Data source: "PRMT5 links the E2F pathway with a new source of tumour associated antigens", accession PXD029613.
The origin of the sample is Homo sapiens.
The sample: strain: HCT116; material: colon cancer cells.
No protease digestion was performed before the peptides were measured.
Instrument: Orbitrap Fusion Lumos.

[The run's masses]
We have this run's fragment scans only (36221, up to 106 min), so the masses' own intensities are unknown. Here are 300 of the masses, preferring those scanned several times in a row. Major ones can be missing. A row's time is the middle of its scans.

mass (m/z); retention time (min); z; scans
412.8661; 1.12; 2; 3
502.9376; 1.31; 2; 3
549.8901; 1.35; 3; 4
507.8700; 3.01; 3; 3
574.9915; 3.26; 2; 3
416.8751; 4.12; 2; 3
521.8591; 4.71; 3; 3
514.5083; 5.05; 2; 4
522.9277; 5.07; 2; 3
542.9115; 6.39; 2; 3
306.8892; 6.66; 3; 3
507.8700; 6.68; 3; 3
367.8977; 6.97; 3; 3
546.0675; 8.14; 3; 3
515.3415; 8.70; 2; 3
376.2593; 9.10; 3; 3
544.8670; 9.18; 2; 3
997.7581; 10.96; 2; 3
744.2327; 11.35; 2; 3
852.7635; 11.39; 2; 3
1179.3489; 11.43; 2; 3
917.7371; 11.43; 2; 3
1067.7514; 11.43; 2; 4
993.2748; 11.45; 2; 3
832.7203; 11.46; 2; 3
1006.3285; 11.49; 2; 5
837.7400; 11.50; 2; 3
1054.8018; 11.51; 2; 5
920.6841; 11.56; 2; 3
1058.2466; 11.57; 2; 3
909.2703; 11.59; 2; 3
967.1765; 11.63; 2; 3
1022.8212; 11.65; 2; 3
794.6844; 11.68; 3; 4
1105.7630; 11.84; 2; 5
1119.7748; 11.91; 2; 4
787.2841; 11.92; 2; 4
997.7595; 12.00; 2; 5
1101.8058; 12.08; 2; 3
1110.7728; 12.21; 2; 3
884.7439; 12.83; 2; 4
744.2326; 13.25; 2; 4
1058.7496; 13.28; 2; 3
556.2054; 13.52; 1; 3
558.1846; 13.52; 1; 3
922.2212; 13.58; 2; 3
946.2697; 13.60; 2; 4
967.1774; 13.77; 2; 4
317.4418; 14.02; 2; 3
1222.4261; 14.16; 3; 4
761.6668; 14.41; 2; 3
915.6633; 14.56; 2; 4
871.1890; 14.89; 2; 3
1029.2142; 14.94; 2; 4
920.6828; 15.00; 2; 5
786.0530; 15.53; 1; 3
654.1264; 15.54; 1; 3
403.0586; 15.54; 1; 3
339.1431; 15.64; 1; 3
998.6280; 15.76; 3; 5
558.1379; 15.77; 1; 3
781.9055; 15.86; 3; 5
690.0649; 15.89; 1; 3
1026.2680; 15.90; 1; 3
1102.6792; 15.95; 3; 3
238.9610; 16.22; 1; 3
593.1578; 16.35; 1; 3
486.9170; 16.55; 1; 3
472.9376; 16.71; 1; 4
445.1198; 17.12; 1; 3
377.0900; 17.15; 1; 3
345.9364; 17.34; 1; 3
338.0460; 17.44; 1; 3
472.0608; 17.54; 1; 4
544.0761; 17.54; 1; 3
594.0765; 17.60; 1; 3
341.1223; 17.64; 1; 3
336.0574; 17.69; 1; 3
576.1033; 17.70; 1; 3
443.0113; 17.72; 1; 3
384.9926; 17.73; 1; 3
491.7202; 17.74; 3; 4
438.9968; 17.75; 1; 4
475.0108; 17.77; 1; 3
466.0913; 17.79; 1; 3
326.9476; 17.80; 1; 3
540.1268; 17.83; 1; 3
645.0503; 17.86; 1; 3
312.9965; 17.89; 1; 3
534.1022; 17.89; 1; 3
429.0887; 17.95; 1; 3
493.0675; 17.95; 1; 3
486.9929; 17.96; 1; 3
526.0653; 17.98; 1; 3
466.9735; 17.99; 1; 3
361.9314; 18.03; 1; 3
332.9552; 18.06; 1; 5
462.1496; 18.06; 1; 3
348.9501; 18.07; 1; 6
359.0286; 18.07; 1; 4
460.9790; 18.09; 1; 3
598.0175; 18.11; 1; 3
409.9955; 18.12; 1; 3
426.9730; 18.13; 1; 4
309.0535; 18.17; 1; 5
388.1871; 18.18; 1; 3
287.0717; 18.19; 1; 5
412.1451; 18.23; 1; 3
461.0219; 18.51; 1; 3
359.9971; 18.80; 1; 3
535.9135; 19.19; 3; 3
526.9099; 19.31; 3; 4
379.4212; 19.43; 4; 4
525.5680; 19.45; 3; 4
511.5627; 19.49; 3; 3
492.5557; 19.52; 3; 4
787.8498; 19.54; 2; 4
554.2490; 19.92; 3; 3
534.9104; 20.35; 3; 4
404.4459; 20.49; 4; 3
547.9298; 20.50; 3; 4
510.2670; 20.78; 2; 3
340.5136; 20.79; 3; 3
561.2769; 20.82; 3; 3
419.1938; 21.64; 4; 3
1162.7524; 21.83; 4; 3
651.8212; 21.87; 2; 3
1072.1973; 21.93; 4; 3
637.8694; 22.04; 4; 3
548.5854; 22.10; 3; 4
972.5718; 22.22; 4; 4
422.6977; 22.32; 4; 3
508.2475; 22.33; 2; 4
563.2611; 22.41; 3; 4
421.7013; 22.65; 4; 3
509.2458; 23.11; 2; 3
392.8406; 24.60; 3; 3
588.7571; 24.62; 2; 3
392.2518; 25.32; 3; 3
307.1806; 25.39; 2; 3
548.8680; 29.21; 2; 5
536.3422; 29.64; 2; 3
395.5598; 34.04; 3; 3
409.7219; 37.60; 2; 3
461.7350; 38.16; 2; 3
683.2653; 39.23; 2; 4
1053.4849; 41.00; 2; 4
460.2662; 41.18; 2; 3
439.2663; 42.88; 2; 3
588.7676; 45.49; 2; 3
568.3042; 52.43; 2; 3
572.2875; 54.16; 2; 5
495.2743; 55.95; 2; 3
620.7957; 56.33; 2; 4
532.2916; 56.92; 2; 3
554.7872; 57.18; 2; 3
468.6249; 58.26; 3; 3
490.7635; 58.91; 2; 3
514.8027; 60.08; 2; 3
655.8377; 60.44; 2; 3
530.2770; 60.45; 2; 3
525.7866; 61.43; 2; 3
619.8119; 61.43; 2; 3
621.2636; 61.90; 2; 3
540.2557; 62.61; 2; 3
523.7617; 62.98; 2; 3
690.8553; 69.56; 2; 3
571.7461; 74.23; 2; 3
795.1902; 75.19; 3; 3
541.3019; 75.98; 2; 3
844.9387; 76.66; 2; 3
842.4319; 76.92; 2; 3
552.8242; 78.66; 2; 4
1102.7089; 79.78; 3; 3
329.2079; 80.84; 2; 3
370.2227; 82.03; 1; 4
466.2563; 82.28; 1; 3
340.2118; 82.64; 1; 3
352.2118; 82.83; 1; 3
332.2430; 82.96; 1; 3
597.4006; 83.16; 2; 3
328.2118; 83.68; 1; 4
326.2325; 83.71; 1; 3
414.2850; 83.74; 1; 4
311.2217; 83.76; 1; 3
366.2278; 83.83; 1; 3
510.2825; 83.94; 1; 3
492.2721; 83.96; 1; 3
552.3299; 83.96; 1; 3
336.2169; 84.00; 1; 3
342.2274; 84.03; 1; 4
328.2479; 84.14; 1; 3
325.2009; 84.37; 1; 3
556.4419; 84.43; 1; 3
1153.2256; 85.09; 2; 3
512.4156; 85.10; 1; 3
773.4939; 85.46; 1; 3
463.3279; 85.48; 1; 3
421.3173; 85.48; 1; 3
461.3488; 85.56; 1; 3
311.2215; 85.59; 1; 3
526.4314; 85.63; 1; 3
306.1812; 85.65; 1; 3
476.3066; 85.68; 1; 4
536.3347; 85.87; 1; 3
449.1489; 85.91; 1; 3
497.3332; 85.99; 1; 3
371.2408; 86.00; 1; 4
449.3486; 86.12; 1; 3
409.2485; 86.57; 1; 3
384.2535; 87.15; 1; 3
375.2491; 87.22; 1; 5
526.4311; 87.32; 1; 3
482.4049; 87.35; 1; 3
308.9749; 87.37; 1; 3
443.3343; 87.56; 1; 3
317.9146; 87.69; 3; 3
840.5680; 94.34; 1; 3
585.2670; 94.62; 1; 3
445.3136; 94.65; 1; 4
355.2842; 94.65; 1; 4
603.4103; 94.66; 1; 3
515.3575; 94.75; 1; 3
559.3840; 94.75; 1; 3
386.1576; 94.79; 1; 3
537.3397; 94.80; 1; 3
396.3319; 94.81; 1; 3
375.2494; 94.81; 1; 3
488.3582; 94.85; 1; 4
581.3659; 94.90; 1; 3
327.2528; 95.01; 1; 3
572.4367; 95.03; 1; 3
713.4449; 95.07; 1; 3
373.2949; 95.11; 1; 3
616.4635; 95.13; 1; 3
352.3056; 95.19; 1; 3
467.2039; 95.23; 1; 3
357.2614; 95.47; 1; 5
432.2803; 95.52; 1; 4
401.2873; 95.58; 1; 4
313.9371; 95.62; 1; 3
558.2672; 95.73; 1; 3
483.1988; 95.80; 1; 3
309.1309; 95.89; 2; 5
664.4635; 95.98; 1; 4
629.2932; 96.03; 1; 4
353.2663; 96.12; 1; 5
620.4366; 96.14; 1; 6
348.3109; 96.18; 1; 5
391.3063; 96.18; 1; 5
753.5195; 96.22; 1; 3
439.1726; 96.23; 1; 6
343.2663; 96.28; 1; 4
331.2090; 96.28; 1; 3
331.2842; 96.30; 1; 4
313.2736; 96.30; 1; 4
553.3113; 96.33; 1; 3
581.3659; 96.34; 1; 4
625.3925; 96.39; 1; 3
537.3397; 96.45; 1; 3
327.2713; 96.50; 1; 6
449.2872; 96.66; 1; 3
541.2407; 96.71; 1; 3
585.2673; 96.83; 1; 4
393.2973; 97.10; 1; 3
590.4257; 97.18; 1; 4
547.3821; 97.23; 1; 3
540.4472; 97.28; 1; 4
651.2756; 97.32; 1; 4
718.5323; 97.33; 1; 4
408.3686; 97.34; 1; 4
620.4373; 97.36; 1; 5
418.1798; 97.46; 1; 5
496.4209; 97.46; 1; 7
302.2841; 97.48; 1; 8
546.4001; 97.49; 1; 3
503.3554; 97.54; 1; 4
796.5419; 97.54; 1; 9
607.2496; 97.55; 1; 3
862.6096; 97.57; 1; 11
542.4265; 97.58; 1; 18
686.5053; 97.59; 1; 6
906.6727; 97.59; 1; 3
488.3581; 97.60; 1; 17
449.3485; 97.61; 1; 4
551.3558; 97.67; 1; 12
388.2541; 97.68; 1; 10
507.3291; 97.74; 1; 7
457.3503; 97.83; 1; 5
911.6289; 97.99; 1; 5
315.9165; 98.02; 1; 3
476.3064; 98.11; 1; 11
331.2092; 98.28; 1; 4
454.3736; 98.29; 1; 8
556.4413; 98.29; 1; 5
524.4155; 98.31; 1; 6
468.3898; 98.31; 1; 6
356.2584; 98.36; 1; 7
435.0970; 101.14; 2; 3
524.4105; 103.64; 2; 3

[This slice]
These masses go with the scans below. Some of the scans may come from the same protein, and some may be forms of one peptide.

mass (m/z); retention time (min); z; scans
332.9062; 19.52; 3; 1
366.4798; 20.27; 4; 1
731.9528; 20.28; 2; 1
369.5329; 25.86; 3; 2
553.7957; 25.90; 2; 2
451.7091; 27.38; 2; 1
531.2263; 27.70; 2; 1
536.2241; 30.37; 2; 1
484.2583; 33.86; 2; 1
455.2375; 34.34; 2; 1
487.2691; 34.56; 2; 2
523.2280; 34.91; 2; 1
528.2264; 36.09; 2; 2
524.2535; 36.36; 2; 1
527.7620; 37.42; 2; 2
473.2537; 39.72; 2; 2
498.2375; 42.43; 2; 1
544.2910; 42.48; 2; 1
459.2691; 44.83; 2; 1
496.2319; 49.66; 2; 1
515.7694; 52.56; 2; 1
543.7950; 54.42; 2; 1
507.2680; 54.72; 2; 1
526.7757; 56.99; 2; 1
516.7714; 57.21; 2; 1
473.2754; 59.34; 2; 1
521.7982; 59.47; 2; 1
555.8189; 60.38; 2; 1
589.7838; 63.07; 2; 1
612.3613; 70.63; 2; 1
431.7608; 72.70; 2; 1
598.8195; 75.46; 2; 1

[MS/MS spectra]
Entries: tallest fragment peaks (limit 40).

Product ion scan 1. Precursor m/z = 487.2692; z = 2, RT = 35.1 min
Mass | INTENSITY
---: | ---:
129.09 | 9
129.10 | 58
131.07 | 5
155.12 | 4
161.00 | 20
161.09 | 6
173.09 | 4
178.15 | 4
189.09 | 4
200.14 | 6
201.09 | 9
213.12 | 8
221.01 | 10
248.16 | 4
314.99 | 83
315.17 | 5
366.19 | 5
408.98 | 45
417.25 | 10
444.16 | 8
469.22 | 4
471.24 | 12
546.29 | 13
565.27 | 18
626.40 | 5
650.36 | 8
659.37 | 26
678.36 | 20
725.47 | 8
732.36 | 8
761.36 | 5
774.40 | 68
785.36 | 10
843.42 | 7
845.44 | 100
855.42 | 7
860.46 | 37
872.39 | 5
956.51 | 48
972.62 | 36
Annotated peaks: 417.25 is y3 +ERL; 546.29 is y4 +E; 659.37 is y5 +I; 774.40 is y6 +D; 845.44 is y7 +A; 200.14 is b2 +KA; 315.17 is b3 +D
Match: KADIEERL (99%)

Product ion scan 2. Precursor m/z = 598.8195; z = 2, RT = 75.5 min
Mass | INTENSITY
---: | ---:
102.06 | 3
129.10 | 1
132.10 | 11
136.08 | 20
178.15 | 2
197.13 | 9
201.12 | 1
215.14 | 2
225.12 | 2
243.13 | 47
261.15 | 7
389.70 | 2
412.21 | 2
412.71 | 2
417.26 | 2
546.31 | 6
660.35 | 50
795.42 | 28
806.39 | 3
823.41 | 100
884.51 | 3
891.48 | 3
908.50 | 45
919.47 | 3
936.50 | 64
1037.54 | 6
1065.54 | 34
Annotated peaks: 132.10 is y1 +L; 261.15 is y2 +E; 417.26 is b3 +RLF; 546.31 is b4 +E; 660.35 is b5 +N; 823.41 is b6 +Y; 412.21 is b6^2; 936.50 is b7 +I; 1065.54 is b8 +E; 243.13 is y2-18; 806.39 is b6-17; 919.47 is b7-17; 795.42 is a6; 908.50 is a7; 1037.54 is a8; 102.06 is E immonium; 136.08 is Y immonium
Match: RLFENYIEL (99%)

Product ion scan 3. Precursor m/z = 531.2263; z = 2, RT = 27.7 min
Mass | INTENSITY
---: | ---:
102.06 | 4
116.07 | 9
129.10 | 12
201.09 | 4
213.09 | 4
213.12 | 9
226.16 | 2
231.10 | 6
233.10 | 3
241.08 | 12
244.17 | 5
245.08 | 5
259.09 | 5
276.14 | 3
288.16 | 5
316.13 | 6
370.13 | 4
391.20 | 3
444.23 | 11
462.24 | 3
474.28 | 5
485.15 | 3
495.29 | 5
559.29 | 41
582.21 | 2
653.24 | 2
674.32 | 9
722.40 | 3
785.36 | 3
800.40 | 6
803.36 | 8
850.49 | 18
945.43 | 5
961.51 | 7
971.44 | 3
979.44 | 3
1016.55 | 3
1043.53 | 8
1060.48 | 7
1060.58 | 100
Annotated peaks: 116.07 is y1 +P; 244.17 is y2 +K; 391.20 is y3 +M(+15.99); 462.24 is y4 +A; 559.29 is y5 +P; 674.32 is y6 +D; 803.36 is y7 +E; 259.09 is b2 +EE; 226.16 is y2-18; 444.23 is y4-18; 495.29 is y5-64; 785.36 is y7-18; 241.08 is b2-18; 370.13 is b3-18; 485.15 is b4-18; 582.21 is b5-18; 653.24 is b6-18; 102.06 is a1; 231.10 is a2; 316.13 is int(PAM(+15.99))
Match: EEEDPAM(+15.99)KP (99%)

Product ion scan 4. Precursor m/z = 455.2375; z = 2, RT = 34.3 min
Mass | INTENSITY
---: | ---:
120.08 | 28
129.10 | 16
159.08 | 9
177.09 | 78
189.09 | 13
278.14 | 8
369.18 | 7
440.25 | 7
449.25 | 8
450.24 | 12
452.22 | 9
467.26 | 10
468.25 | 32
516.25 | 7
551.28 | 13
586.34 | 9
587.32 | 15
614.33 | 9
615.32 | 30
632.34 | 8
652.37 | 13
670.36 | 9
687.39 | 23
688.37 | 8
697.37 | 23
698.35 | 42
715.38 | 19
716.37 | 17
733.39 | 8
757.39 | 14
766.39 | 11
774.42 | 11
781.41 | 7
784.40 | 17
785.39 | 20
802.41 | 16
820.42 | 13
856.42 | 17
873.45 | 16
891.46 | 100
Annotated peaks: 177.09 is y2 +SA; 278.14 is y3 +T; 652.37 is y6 +KVF; 781.41 is y7 +E; 632.34 is b5; 733.39 is b6 +T; 820.42 is b7 +S; 159.08 is y2-18; 369.18 is b3-17; 467.26 is b4-18; 468.25 is b4-17; 614.33 is b5-18; 615.32 is b5-17; 715.38 is b6-18; 716.37 is b6-17; 802.41 is b7-18; 189.09 is int(TS); 120.08 is F immonium
Match: QEKVFTSA (99%)

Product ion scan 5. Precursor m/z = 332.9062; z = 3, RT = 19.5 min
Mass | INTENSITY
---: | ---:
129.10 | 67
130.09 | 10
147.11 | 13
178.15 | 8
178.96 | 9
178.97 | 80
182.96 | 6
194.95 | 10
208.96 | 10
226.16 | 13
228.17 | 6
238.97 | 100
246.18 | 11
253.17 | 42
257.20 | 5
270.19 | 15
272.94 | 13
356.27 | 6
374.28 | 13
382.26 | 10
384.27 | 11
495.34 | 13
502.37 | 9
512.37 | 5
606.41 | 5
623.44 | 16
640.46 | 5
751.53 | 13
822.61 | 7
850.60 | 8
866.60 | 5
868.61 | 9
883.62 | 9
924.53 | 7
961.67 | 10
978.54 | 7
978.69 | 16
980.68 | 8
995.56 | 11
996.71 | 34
Annotated peaks: 147.11 is y1 +K; 246.18 is y2 +V; 374.28 is y3 +K; 502.37 is y4 +K; 883.62 is y7 +RPK; 270.19 is b2 +LR; 495.34 is b4 +PK; 623.44 is b5 +K; 751.53 is b6 +K; 850.60 is b7 +V; 129.10 is y1-18; 130.09 is y1-17; 228.17 is y2-18; 356.27 is y3-18; 866.60 is y7-17; 253.17 is b2-17; 606.41 is b5-17; 822.61 is a7; 996.71 is precursor; 382.26 is int(RPK)
Match: LRPKKKVK (99%)

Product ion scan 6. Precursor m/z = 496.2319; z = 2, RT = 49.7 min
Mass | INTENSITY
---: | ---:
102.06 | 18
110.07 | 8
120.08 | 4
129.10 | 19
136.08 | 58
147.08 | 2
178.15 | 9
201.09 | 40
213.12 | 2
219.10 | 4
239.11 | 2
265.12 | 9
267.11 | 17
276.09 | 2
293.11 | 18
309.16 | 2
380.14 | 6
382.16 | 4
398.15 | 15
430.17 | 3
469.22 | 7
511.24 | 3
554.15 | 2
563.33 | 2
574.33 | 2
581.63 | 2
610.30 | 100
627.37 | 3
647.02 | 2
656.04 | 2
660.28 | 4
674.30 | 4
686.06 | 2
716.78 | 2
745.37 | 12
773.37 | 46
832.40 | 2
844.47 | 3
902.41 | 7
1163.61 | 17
Annotated peaks: 219.10 is y2 +EA; 382.16 is y3 +Y; 267.11 is b2 +HE; 398.15 is b3 +M; 610.30 is b5 +VI; 773.37 is b6 +Y; 902.41 is b7 +E; 201.09 is y2-18; 380.14 is b3-18; 239.11 is a2; 745.37 is a6; 265.12 is int(YE-28); 293.11 is int(YE); 102.06 is E immonium; 110.07 is H immonium; 136.08 is Y immonium
Match: HEMVIYEA (98%)

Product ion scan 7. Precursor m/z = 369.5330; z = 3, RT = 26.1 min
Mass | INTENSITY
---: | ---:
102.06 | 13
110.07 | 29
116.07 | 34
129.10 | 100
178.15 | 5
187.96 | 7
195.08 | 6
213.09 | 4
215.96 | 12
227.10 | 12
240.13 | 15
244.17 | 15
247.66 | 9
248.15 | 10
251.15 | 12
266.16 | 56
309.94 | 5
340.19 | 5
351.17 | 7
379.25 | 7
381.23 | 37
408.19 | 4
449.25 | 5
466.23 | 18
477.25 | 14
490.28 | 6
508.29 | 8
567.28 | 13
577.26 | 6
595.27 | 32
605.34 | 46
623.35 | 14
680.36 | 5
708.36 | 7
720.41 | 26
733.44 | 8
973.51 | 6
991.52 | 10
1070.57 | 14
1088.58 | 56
Annotated peaks: 116.07 is y1 +P; 244.17 is y2 +K; 381.23 is y3 +H; 247.66 is y4^2 +I; 623.35 is y5 +E; 720.41 is y6 +P; 991.52 is b8; 605.34 is y5-18; 466.23 is b4-18; 595.27 is b5-18; 708.36 is b6-18; 973.51 is b8-18; 102.06 is a1; 227.10 is int(PE); 251.15 is int(IH); 266.16 is int(HK); 340.19 is int(PEI); 379.25 is int(IHK); 477.25 is int(PEIH); 508.29 is int(EIHK); 110.07 is H immonium
Match: EEKPEIHKP (99%)

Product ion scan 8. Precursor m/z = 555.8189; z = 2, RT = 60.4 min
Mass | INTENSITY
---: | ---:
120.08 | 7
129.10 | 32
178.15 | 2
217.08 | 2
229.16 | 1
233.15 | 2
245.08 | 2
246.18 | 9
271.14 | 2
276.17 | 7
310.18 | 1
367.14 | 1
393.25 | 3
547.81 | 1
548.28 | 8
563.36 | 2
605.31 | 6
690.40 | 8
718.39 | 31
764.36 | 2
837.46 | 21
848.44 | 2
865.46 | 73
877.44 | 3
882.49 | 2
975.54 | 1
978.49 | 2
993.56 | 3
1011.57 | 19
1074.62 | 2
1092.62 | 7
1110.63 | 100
Annotated peaks: 246.18 is y2 +KV; 393.25 is y3 +F; 563.36 is y5 +GL; 548.28 is b4; 605.31 is b5 +G; 718.39 is b6 +L; 865.46 is b7 +F; 993.56 is b8 +K; 229.16 is y2-17; 975.54 is b8-18; 690.40 is a6; 837.46 is a7; 1110.63 is precursor; 276.17 is int(FK); 120.08 is F immonium
Match: RLYDGLFKV (99%)

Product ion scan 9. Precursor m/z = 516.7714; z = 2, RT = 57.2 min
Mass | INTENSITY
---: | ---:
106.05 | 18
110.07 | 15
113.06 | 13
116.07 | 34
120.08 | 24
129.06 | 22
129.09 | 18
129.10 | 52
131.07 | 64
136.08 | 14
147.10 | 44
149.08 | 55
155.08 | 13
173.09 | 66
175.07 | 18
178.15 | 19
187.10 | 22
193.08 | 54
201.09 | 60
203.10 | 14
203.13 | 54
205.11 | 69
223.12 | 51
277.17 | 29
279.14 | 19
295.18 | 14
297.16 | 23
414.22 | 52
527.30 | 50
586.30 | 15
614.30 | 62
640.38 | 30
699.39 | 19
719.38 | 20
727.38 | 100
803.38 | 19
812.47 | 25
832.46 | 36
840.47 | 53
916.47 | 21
Annotated peaks: 106.05 is y1 +S; 193.08 is y2 +S; 719.38 is y6; 832.46 is y7 +L; 201.09 is b2 +AE; 614.30 is b5 +LYH; 727.38 is b6 +I; 840.47 is b7 +I; 175.07 is y2-18; 173.09 is a2; 586.30 is a5; 699.39 is a6; 812.47 is a7; 414.22 is int(LYH); 527.30 is int(LYHI); 110.07 is H immonium; 136.08 is Y immonium
Match: AELYHIISS (99%)

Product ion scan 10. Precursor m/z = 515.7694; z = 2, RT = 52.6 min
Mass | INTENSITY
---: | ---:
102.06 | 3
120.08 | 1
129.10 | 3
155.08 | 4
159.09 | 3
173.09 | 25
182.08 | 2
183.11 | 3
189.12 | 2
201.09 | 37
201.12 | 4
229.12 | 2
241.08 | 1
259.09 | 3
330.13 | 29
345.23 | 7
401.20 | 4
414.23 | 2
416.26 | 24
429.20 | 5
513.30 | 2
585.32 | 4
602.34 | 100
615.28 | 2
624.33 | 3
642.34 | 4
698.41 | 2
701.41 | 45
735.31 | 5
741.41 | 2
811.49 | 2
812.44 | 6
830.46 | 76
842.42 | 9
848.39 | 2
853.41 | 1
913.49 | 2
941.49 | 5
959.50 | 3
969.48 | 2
Annotated peaks: 189.12 is y2 +VA; 345.23 is y3 +R; 416.26 is y4 +A; 602.34 is y5 +W; 701.41 is y6 +V; 830.46 is y7 +E; 959.50 is y8 +E; 201.09 is b2 +AE; 330.13 is b3 +E; 429.20 is b4 +V; 615.28 is b5 +W; 842.42 is b7 +AR; 941.49 is b8 +V; 585.32 is y5-17; 812.44 is y7-18; 173.09 is a2; 401.20 is a4; 913.49 is a8; 201.12 is int(EV-28); 229.12 is int(EV); 241.08 is int(EE-18); 259.09 is int(EE); 414.23 is int(WAR); 513.30 is int(VWAR); 102.06 is E immonium; 159.09 is W immonium
Match: AEEVWARVA (99%)

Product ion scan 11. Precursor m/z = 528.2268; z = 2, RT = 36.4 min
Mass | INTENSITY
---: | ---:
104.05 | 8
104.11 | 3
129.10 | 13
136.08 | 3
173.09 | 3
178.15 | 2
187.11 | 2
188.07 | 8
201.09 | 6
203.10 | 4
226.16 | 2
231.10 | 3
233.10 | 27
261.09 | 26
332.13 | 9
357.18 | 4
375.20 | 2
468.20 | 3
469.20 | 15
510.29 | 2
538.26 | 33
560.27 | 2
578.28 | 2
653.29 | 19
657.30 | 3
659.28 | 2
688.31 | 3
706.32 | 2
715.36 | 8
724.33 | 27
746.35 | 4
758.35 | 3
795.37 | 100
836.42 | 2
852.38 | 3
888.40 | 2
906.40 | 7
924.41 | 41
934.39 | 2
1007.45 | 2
Annotated peaks: 375.20 is y3 +REA; 538.26 is y4 +Y; 653.29 is y5 +D; 724.33 is y6 +A; 795.37 is y7 +A; 924.41 is y8 +E; 261.09 is b2 +ME; 332.13 is b3 +A; 201.09 is y2-18; 706.32 is y6-18; 906.40 is y8-18; 233.10 is a2; 104.05 is M immonium; 136.08 is Y immonium
Match: MEAADYREA (99%)

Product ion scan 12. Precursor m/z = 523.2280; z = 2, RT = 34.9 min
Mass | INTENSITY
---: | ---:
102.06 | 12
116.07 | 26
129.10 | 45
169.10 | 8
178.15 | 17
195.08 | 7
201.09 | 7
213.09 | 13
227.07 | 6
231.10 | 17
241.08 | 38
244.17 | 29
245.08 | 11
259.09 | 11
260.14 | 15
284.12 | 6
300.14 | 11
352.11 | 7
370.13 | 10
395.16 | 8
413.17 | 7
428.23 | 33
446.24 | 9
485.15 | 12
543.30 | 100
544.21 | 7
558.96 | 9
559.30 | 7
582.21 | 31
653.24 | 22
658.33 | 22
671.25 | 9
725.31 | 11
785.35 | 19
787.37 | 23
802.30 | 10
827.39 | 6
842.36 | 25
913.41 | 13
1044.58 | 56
Against scan 3, this peptide measures about 16.00 Da lighter. Shared peaks include that scan's b2, y1 and y2. Shifted by that mass: that scan's y4 to 446.24, y5 to 543.30, y6 to 658.33, y7 to 787.37.
Annotated peaks: 116.07 is y1 +P; 244.17 is y2 +K; 446.24 is y4 +AM; 543.30 is y5 +P; 658.33 is y6 +D; 787.37 is y7 +E; 259.09 is b2 +EE; 671.25 is b6; 802.30 is b7 +M; 428.23 is y4-18; 241.08 is b2-18; 370.13 is b3-18; 485.15 is b4-18; 582.21 is b5-18; 653.24 is b6-18; 102.06 is a1; 231.10 is a2; 169.10 is int(PA); 213.09 is int(DP); 227.07 is int(ED-18); 245.08 is int(ED); 260.14 is int(MK); 284.12 is int(DPA); 300.14 is int(PAM); 413.17 is int(EDPA)
Match: EEEDPAMKP (99%)

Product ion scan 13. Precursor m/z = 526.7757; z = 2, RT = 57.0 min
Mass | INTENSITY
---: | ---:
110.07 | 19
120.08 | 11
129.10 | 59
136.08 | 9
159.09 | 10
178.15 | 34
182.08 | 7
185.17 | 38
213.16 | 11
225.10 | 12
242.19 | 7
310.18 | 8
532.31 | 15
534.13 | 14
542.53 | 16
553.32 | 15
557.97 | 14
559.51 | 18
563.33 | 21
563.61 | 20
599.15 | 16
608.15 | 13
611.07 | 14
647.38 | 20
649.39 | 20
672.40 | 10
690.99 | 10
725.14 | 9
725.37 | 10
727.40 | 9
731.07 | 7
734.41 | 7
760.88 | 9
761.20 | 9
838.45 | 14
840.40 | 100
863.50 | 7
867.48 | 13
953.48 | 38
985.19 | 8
Annotated peaks: 182.08 is y1 +Y; 310.18 is y2 +K; 725.37 is y6; 840.40 is y7 +D; 953.48 is y8 +L; 213.16 is b2 +VL; 185.17 is a2; 136.08 is Y immonium
Match: VLDNGMLKY (99%)

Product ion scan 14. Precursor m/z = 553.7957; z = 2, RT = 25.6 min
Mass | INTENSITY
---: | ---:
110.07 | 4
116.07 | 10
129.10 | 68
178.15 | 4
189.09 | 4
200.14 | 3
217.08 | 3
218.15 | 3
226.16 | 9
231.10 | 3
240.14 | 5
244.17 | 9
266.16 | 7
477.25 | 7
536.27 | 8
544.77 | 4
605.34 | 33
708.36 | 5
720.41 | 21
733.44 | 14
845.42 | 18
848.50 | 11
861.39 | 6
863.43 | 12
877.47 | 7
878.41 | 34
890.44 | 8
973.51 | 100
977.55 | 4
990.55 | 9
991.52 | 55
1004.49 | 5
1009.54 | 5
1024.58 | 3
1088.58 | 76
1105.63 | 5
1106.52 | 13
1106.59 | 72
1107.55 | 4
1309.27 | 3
Same neutral mass as scan 7, in a different charge state and at about the same time. Recurring here: that scan's b8, y1, y2 and y6.
Annotated peaks: 116.07 is y1 +P; 244.17 is y2 +K; 720.41 is y6; 848.50 is y7 +K; 977.55 is y8 +E; 863.43 is b7; 991.52 is b8 +K; 226.16 is y2-18; 605.34 is y5-18; 708.36 is b6-18; 845.42 is b7-18; 973.51 is b8-18; 231.10 is a2; 1106.59 is precursor; 266.16 is int(HK); 477.25 is int(PEIH); 110.07 is H immonium
Match: EEKPEIHKP (99%)

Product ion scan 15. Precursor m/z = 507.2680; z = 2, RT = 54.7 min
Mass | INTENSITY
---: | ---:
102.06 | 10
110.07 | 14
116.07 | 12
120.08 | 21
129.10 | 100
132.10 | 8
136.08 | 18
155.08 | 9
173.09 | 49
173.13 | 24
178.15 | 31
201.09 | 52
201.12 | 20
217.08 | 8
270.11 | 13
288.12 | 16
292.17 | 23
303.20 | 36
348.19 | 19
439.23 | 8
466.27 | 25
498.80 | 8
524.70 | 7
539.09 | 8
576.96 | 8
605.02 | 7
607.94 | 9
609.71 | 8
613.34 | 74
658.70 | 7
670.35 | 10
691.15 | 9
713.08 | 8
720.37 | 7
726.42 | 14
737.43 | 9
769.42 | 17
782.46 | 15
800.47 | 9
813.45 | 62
Annotated peaks: 303.20 is y3 +KGV; 466.27 is y4 +Y; 613.34 is y5 +F; 726.42 is y6 +I; 813.45 is y7 +S; 201.09 is b2 +AE; 288.12 is b3 +S; 270.11 is b3-18; 173.09 is a2; 173.13 is int(SI-28); 201.12 is int(SI); 217.08 is int(ES); 292.17 is int(YK); 348.19 is int(SIF); 439.23 is int(FYK); 102.06 is E immonium; 120.08 is F immonium; 136.08 is Y immonium
Match: AESIFYKGV (99%)

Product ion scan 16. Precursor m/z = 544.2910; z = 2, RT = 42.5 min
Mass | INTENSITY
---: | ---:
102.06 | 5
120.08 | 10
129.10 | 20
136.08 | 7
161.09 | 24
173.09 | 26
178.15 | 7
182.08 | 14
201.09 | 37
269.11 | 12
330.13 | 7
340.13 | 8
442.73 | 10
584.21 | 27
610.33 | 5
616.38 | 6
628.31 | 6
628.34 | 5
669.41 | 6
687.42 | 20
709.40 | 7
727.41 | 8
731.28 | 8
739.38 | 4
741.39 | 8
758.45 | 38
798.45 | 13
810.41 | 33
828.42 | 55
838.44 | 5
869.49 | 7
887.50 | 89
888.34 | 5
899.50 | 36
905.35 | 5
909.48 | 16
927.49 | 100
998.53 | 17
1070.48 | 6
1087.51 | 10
Annotated peaks: 161.09 is y2 +AA; 616.38 is y6; 687.42 is y7 +A; 758.45 is y8 +A; 887.50 is y9 +E; 201.09 is b2 +AE; 330.13 is b3 +E; 628.31 is b6 +AAR; 741.39 is b7 +L; 828.42 is b8 +S; 927.49 is b9 +V; 998.53 is b10 +A; 669.41 is y7-18; 869.49 is y9-18; 810.41 is b8-18; 909.48 is b9-18; 173.09 is a2; 899.50 is a9; 102.06 is E immonium
Match: AEEAARLSVAA (99%)
Probably mixed in: HSDPM(+15.99)FSSY [z=2] - 182.08 is y1; 269.11 is y2; 340.13 is b3; 584.21 is b5; 731.28 is b6; 905.35 is b8

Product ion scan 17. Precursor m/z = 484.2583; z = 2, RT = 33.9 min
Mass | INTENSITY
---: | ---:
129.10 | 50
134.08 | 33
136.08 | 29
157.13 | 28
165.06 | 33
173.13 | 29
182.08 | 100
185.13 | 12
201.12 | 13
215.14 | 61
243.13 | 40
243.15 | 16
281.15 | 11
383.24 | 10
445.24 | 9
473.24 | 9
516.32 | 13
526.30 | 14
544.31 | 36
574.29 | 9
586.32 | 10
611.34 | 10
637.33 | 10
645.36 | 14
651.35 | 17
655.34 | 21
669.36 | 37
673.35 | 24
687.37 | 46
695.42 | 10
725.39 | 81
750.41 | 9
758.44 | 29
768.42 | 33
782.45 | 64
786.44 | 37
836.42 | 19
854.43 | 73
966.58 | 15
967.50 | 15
Annotated peaks: 182.08 is y1 +Y; 281.15 is y2 +V; 611.34 is y5 +KTT; 725.39 is y6 +N; 854.43 is y7 +E; 243.13 is b2 +IE; 586.32 is b5 +NKT; 687.37 is b6 +T; 786.44 is b7 +V; 836.42 is y7-18; 669.36 is b6-18; 768.42 is b7-18; 215.14 is a2; 758.44 is a7; 173.13 is int(TV-28); 201.12 is int(TV); 243.15 is int(NK); 445.24 is int(NKTT); 473.24 is int(ENKT); 136.08 is Y immonium
Match: IENKTTVY (99%)

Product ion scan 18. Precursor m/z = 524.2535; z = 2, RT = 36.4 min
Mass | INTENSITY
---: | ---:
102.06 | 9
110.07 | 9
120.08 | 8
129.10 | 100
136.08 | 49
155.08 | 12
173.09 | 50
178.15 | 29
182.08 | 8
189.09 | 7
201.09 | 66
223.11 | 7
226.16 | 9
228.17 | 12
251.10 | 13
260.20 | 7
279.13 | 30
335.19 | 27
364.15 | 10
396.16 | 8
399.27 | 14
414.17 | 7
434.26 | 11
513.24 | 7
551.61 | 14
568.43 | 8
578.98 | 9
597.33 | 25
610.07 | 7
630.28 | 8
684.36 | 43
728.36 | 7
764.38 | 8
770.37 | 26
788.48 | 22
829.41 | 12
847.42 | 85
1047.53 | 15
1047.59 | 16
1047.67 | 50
Annotated peaks: 335.19 is y3 +KST; 434.26 is y4 +V; 597.33 is y5 +Y; 684.36 is y6 +S; 847.42 is y7 +Y; 201.09 is b2 +AE; 364.15 is b3 +Y; 102.06 is y1-18; 189.09 is y2-18; 829.41 is y7-18; 173.09 is a2; 223.11 is int(YS-28); 228.17 is int(VK); 251.10 is int(YS); 396.16 is int(YSY-18); 414.17 is int(YSY); 513.24 is int(YSYV); 136.08 is Y immonium
Match: AEYSYVKST (99%)

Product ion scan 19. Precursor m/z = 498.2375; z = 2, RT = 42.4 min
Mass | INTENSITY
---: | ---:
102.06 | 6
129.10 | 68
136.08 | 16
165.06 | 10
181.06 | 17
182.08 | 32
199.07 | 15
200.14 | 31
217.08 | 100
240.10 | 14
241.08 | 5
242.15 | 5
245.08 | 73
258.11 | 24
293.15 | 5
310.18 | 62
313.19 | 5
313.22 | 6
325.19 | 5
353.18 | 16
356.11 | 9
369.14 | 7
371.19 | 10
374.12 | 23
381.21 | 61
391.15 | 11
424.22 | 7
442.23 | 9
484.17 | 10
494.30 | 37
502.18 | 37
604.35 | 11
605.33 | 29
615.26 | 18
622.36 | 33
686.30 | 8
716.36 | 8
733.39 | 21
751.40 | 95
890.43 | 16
Annotated peaks: 182.08 is y1 +Y; 310.18 is y2 +K; 381.21 is y3 +A; 494.30 is y4 +I; 622.36 is y5 +Q; 751.40 is y6 +E; 245.08 is b2 +DE; 374.12 is b3 +E; 502.18 is b4 +Q; 615.26 is b5 +I; 686.30 is b6 +A; 293.15 is y2-17; 605.33 is y5-17; 733.39 is y6-18; 356.11 is b3-18; 484.17 is b4-18; 217.08 is a2; 200.14 is int(AK); 240.10 is int(EQ-18); 242.15 is int(QI); 258.11 is int(EQ); 313.19 is int(QIA); 313.22 is int(IAK); 353.18 is int(EQI-18); 371.19 is int(EQI); 442.23 is int(EQIA); 102.06 is E immonium; 136.08 is Y immonium
Match: DEEQIAKY (99%)

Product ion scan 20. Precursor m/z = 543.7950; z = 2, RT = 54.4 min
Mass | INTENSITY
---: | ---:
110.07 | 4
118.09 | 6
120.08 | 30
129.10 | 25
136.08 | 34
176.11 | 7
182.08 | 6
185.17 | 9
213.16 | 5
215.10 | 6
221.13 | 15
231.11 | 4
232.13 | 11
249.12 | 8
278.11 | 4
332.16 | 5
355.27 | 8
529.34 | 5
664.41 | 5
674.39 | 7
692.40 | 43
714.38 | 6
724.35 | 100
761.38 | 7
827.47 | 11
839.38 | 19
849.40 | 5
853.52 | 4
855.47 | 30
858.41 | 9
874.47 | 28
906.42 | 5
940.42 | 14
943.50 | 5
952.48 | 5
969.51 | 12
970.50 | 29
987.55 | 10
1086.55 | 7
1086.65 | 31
Annotated peaks: 118.09 is y1 +V; 232.13 is y2 +N; 355.27 is b3 +KLI; 529.34 is b5 +SS; 692.40 is b6 +Y; 855.47 is b7 +Y; 969.51 is b8 +N; 215.10 is y2-17; 674.39 is b6-18; 952.48 is b8-17; 664.41 is a6; 827.47 is a7; 136.08 is Y immonium
Match: KLISSYYNV (99%)
Probably mixed in: FTDPRTMGY [z=2] - 182.08 is y1; 249.12 is b2; 724.35 is y6; 839.38 is y7; 849.40 is b7; 906.42 is b8; 940.42 is y8

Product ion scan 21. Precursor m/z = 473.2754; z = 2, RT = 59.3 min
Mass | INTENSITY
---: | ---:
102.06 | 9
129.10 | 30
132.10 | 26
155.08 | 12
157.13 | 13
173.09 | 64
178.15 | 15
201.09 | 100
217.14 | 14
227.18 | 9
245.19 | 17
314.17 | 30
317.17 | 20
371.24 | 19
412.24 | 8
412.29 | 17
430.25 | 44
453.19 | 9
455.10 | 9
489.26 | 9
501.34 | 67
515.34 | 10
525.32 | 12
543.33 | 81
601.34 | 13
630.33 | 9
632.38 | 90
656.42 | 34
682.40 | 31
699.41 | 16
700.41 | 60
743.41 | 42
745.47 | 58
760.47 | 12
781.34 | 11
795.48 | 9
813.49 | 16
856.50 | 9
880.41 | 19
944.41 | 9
Annotated peaks: 501.34 is y5; 630.33 is b6; 743.41 is b7 +L; 856.50 is b8 +L; 700.41 is y7-17; 813.49 is y8-17
Match: DIICGKLLA (80%)

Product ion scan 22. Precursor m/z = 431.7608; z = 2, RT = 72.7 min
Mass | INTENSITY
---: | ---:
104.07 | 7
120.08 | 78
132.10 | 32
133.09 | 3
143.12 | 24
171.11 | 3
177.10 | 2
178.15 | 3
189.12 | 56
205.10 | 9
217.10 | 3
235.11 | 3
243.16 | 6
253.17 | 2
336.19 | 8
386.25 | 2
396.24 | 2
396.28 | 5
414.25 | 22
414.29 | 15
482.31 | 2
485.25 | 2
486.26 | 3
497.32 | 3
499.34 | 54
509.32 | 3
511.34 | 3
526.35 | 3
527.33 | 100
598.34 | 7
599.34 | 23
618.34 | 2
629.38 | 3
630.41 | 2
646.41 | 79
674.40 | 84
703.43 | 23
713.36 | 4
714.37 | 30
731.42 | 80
Annotated peaks: 132.10 is y1 +L; 189.12 is y2 +G; 336.19 is y3 +F; 414.25 is b4; 527.33 is b5 +I; 674.40 is b6 +F; 731.42 is b7 +G; 171.11 is y2-18; 253.17 is b2-17; 396.24 is b4-18; 509.32 is b5-18; 386.25 is a4; 499.34 is a5; 646.41 is a6; 703.43 is a7; 177.10 is int(FG-28); 205.10 is int(FG); 120.08 is F immonium
Match: RLGSIFGL (99%)

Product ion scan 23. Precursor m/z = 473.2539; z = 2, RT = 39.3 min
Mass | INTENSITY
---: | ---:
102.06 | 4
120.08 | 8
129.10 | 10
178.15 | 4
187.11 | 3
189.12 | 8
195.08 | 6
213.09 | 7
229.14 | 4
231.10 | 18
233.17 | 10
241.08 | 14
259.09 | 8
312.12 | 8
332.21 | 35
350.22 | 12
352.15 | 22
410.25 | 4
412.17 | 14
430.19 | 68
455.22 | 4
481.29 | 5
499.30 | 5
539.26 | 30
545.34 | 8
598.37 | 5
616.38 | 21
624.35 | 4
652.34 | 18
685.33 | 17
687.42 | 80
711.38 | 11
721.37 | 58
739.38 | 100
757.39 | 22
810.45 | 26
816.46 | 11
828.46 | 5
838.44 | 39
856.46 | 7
Relative to scan 16, the neutral mass is about 142.07 Da lighter. Shifted by that mass: scan 16's b10 to 856.46 (b8 here), y7 to 545.34 (y5 here), y8 to 616.38 (y6 here).
Annotated peaks: 189.12 is y2 +VA; 545.34 is y5 +RLS; 616.38 is y6 +A; 687.42 is y7 +A; 816.46 is y8 +E; 259.09 is b2 +EE; 757.39 is b7; 856.46 is b8 +V; 598.37 is y6-18; 241.08 is b2-18; 312.12 is b3-18; 539.26 is b5-18; 652.34 is b6-18; 739.38 is b7-18; 838.44 is b8-18; 102.06 is a1; 231.10 is a2; 828.46 is a8; 187.11 is int(SV)
Match: EEAARLSVA (99%)

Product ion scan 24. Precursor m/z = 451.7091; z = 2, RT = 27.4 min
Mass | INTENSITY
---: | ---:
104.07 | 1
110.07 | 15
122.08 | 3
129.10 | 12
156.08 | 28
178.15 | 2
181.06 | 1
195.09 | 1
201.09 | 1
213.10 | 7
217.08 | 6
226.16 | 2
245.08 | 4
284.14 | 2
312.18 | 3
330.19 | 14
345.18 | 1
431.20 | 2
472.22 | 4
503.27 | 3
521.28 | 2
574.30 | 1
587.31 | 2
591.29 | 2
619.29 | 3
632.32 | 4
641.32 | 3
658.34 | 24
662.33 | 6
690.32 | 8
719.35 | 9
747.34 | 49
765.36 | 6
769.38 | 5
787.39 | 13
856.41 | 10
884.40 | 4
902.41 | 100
Annotated peaks: 156.08 is y1 +H; 213.10 is y2 +G; 284.14 is y3 +A; 431.20 is y4 +F; 587.31 is y5 +R; 658.34 is y6 +A; 787.39 is y7 +E; 245.08 is b2 +DE; 472.22 is b4 +AR; 619.29 is b5 +F; 690.32 is b6 +A; 747.34 is b7 +G; 195.09 is y2-18; 641.32 is y6-17; 769.38 is y7-18; 217.08 is a2; 591.29 is a5; 662.33 is a6; 719.35 is a7; 902.41 is precursor; 201.09 is int(EA); 110.07 is H immonium
Match: DEARFAGH (99%)

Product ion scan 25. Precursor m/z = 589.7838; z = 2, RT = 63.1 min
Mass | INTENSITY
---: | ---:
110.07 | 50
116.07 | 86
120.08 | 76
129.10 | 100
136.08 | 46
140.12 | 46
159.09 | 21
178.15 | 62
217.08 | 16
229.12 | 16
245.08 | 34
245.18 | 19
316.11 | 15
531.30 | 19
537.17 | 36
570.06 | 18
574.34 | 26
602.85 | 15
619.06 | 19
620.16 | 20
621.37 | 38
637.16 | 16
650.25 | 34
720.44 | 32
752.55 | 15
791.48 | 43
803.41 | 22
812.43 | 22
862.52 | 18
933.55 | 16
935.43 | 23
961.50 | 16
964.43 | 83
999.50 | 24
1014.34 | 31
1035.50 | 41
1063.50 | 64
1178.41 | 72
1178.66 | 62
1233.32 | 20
Annotated peaks: 116.07 is y1 +P; 537.17 is b4; 650.25 is b5 +I; 964.43 is b7 +KW; 1063.50 is b8 +V; 999.50 is b8-64; 1035.50 is a8; 159.09 is W immonium
Match: MEM(+15.99)EIKWVP (55%); else M(+15.99)EMEIKWVP (40%)
The peaks do not settle the modification site.

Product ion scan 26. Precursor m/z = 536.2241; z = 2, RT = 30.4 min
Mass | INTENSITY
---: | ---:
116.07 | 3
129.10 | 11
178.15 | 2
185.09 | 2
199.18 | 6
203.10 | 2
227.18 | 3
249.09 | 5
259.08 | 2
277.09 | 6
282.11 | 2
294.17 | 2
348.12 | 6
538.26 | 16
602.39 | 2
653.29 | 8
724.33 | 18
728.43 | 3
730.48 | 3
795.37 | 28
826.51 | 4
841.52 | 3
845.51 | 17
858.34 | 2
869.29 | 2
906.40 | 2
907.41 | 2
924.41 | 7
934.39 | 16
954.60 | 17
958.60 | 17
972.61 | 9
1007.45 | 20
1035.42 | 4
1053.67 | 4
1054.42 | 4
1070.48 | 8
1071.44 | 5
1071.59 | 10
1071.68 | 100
Against scan 11, the neutral mass is about 15.99 Da heavier. Recurring here: that scan's y4, y5, y6, y7 and y8. Shifted by that mass: that scan's b2 to 277.09, b3 to 348.12.
Annotated peaks: 538.26 is y4; 653.29 is y5 +D; 724.33 is y6 +A; 795.37 is y7 +A; 924.41 is y8 +E; 277.09 is b2 +M(+15.99)E; 348.12 is b3 +A; 906.40 is y8-18; 259.08 is b2-18; 249.09 is a2; 1071.44 is precursor
Match: M(+15.99)EAADYREA (99%)
Probably mixed in: ILDKKVEKV [z=2] - 227.18 is b2; 602.39 is y5; 730.48 is y6; 826.51 is b7; 845.51 is y7; 954.60 is b8; 958.60 is y8

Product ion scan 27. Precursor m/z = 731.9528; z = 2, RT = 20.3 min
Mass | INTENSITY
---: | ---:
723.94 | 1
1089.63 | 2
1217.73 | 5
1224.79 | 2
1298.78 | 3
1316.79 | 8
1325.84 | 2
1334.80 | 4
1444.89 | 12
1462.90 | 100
Against scan 5, the neutral mass is about 466.19 Da heavier. Shifted by that mass: scan 5's b5 to 1089.63 (b9 here), b6 to 1217.73 (b10 here), b7 to 1316.79 (b11 here).
Annotated peaks: 1224.79 is y10; 1325.84 is y11 +T; 1089.63 is b9; 1217.73 is b10 +K; 1316.79 is b11 +V; 1298.78 is b11-18; 1462.90 is precursor
Match: HTNNLRPKKKVK (90%)

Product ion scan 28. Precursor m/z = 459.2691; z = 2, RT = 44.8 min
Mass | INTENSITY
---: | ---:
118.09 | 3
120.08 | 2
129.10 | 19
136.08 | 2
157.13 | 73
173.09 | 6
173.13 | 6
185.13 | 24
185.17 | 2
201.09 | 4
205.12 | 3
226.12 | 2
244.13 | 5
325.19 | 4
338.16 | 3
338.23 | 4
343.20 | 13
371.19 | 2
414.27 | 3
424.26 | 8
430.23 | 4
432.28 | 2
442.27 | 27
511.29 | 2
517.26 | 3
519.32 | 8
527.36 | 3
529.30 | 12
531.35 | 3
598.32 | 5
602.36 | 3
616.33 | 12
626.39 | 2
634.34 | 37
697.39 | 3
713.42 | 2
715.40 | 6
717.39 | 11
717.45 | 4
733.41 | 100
Annotated peaks: 118.09 is y1 +V; 205.12 is y2 +S; 519.32 is y5 +KVS; 634.34 is y6 +D; 733.41 is y7 +V; 185.13 is b2 +AI; 626.39 is b6; 713.42 is b7 +S; 616.33 is y6-18; 715.40 is y7-18; 157.13 is a2; 244.13 is int(DK); 343.20 is int(VDK); 430.23 is int(DKVS); 442.27 is int(VDKV)
Match: AIVDKVSSV (99%)

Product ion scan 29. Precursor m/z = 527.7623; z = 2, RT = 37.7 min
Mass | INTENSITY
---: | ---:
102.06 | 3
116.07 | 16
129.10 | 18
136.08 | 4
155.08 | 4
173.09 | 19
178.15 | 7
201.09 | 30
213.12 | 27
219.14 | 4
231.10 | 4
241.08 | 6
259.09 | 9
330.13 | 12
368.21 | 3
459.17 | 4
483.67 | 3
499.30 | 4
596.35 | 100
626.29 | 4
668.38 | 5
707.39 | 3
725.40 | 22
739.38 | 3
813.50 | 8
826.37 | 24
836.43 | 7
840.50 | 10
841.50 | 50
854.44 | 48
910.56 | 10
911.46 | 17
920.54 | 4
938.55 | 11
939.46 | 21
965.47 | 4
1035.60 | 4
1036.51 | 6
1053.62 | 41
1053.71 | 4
Annotated peaks: 116.07 is y1 +P; 499.30 is y4 +NRI; 596.35 is y5 +P; 725.40 is y6 +E; 854.44 is y7 +E; 201.09 is b2 +AE; 330.13 is b3 +E; 459.17 is b4 +E; 826.37 is b7 +PNR; 939.46 is b8 +I; 707.39 is y6-18; 836.43 is y7-18; 965.47 is y8-18; 173.09 is a2; 911.46 is a8; 231.10 is int(EE-28); 241.08 is int(EE-18); 259.09 is int(EE); 368.21 is int(PNR); 102.06 is E immonium
Match: AEEEPNRIP (99%)

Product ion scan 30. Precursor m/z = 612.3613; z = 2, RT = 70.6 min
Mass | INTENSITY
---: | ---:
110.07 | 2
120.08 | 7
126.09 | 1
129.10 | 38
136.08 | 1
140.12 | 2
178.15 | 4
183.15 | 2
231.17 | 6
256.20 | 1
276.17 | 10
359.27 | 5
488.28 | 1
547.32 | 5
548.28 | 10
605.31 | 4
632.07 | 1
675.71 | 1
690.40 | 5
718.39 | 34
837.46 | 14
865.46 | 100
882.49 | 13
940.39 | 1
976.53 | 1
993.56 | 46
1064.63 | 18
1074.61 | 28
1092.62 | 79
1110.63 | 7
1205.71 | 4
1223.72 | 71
Relative to scan 8, the neutral mass is about 113.08 Da heavier. Shared peaks include scan 8's b4, b5, b6, b7 and b8. Moved by the same mass: that scan's y2 to 359.27 (y3 here).
Annotated peaks: 231.17 is y2 +VI; 359.27 is y3 +K; 548.28 is b4; 605.31 is b5 +G; 718.39 is b6 +L; 865.46 is b7 +F; 993.56 is b8 +K; 1092.62 is b9 +V; 976.53 is b8-17; 488.28 is b8-18^2; 1074.61 is b9-18; 690.40 is a6; 837.46 is a7; 1064.63 is a9; 1223.72 is precursor; 276.17 is int(FK); 120.08 is F immonium; 136.08 is Y immonium
Match: RLYDGLFKVI (99%)

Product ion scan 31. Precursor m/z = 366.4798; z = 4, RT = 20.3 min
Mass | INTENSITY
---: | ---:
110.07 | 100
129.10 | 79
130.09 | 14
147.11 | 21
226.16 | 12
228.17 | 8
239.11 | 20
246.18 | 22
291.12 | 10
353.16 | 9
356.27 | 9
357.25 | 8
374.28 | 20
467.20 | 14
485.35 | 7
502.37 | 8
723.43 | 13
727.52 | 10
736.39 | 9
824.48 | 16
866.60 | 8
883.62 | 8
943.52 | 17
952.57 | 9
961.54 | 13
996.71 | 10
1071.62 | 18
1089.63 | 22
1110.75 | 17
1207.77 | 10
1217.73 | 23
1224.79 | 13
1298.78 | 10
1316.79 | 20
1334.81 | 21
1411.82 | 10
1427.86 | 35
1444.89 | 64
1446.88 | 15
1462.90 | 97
The same neutral mass as scan 27, at another charge and at about the same time. Shared peaks include that scan's b9, b10, b11 and y10.
Annotated peaks: 147.11 is y1 +K; 246.18 is y2 +V; 374.28 is y3 +K; 502.37 is y4 +K; 727.52 is y6 +PK; 883.62 is y7 +R; 996.71 is y8 +L; 1110.75 is y9 +N; 1224.79 is y10 +N; 239.11 is b2 +HT; 353.16 is b3 +N; 467.20 is b4 +N; 736.39 is b6 +LR; 961.54 is b8 +PK; 1089.63 is b9 +K; 1217.73 is b10 +K; 1316.79 is b11 +V; 129.10 is y1-18; 130.09 is y1-17; 228.17 is y2-18; 356.27 is y3-18; 357.25 is y3-17; 485.35 is y4-17; 866.60 is y7-17; 1207.77 is y10-17; 943.52 is b8-18; 1071.62 is b9-18; 1298.78 is b11-18; 1462.90 is precursor; 226.16 is int(PK); 110.07 is H immonium
Match: HTNNLRPKKKVK (99%)

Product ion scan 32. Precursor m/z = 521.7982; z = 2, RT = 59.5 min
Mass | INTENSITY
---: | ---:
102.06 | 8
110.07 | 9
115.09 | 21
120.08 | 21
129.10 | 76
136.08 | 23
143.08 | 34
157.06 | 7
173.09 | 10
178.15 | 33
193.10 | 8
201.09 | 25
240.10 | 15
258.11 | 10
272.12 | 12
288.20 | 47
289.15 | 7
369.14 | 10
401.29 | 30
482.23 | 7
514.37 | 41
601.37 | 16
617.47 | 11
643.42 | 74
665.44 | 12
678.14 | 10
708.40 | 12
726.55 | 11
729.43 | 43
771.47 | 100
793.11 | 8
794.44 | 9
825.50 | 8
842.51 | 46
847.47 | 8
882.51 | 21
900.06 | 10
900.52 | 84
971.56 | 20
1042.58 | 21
Annotated peaks: 288.20 is y2 +RL; 401.29 is y3 +I; 514.37 is y4 +L; 643.42 is y5 +E; 771.47 is y6 +Q; 900.52 is y7 +E; 971.56 is y8 +A; 143.08 is b2 +AA; 272.12 is b3 +E; 882.51 is y7-18; 115.09 is a2; 173.09 is int(AE-28); 201.09 is int(AE); 240.10 is int(EQ-18); 258.11 is int(EQ); 102.06 is E immonium
Match: AAEQELIRL (99%)

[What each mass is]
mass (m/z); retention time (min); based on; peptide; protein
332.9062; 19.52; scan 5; LRPKKKVK; UBA52
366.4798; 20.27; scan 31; HTNNLRPKKKVK; UBA52
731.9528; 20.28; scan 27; HTNNLRPKKKVK; UBA52
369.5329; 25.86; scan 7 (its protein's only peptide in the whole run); EEKPEIHKP; WDHD1 (rests on one peptide)
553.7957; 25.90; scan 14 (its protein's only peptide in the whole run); EEKPEIHKP; WDHD1 (rests on one peptide)
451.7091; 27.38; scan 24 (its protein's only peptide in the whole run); DEARFAGH; ENO2 (rests on one peptide)
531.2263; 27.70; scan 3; EEEDPAM(+15.99)KP; TJP1
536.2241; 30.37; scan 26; M(+15.99)EAADYREA; CTTN
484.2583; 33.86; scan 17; IENKTTVY; GNL3L
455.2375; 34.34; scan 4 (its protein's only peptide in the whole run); QEKVFTSA; DDX31 (rests on one peptide)
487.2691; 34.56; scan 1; KADIEERL; PLEC
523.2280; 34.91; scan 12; EEEDPAMKP; TJP1
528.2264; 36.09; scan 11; MEAADYREA; CTTN
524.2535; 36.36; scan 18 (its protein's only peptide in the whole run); AEYSYVKST; FRG1 (rests on one peptide)
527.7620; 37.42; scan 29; AEEEPNRIP; MDC1
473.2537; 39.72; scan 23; EEAARLSVA; PLEC
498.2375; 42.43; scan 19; DEEQIAKY; ESF1
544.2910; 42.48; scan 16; AEEAARLSVAA; PLEC
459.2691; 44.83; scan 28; AIVDKVSSV; COPG2
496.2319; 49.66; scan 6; HEMVIYEA; COPG2
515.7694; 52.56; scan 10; AEEVWARVA; TMEM209
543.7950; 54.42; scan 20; KLISSYYNV; TMEM209
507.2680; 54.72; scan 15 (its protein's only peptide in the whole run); AESIFYKGV; GATAD1 (rests on one peptide)
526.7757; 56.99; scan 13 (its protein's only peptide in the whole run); VLDNGMLKY; OSBPL6 (rests on one peptide)
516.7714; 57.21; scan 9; AELYHIISS; PSME2
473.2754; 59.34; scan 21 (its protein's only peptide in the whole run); DIICGKLLA (uncertain); DNAH7, if the peptide is right (rests on one peptide)
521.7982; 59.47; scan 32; AAEQELIRL; PLEC
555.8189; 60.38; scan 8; RLYDGLFKV; DDB1
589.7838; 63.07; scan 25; MEM(+15.99)EIKWVP (site uncertain); ESF1
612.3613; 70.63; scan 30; RLYDGLFKVI; DDB1
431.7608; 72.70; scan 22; RLGSIFGL; PSMD2
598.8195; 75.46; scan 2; RLFENYIEL; EXOC2

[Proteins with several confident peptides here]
- Scans 1, 16, 23 and 32: 4 peptides of Plectin (PLEC, Q15149). These scans cover residues 1847-1855, 2025-2032 and 2414-2424 of its 4684 residues.
- Scans 5, 27 and 31: 2 peptides of Ubiquitin-ribosomal protein eL40 fusion protein (UBA52, P62987). These scans cover residues 117-128 of its 128 residues.
- Scans 6 and 28: 2 peptides of Coatomer subunit gamma-2 (COPG2, Q9UBF2). These scans cover residues 147-155 and 263-270 of its 871 residues.
- Scans 8 and 30: 2 peptides of DNA damage-binding protein 1 (DDB1, Q16531). These scans cover residues 134-143 of its 1140 residues.
- Scans 10 and 20: 2 peptides of Transmembrane protein 209 (TMEM209, Q96SK2). These scans cover residues 50-58 and 315-323 of its 561 residues.
- Scans 19 and 25: 2 peptides of ESF1 homolog (ESF1, Q9H501). These scans cover residues 575-582 and 601-609 of its 851 residues.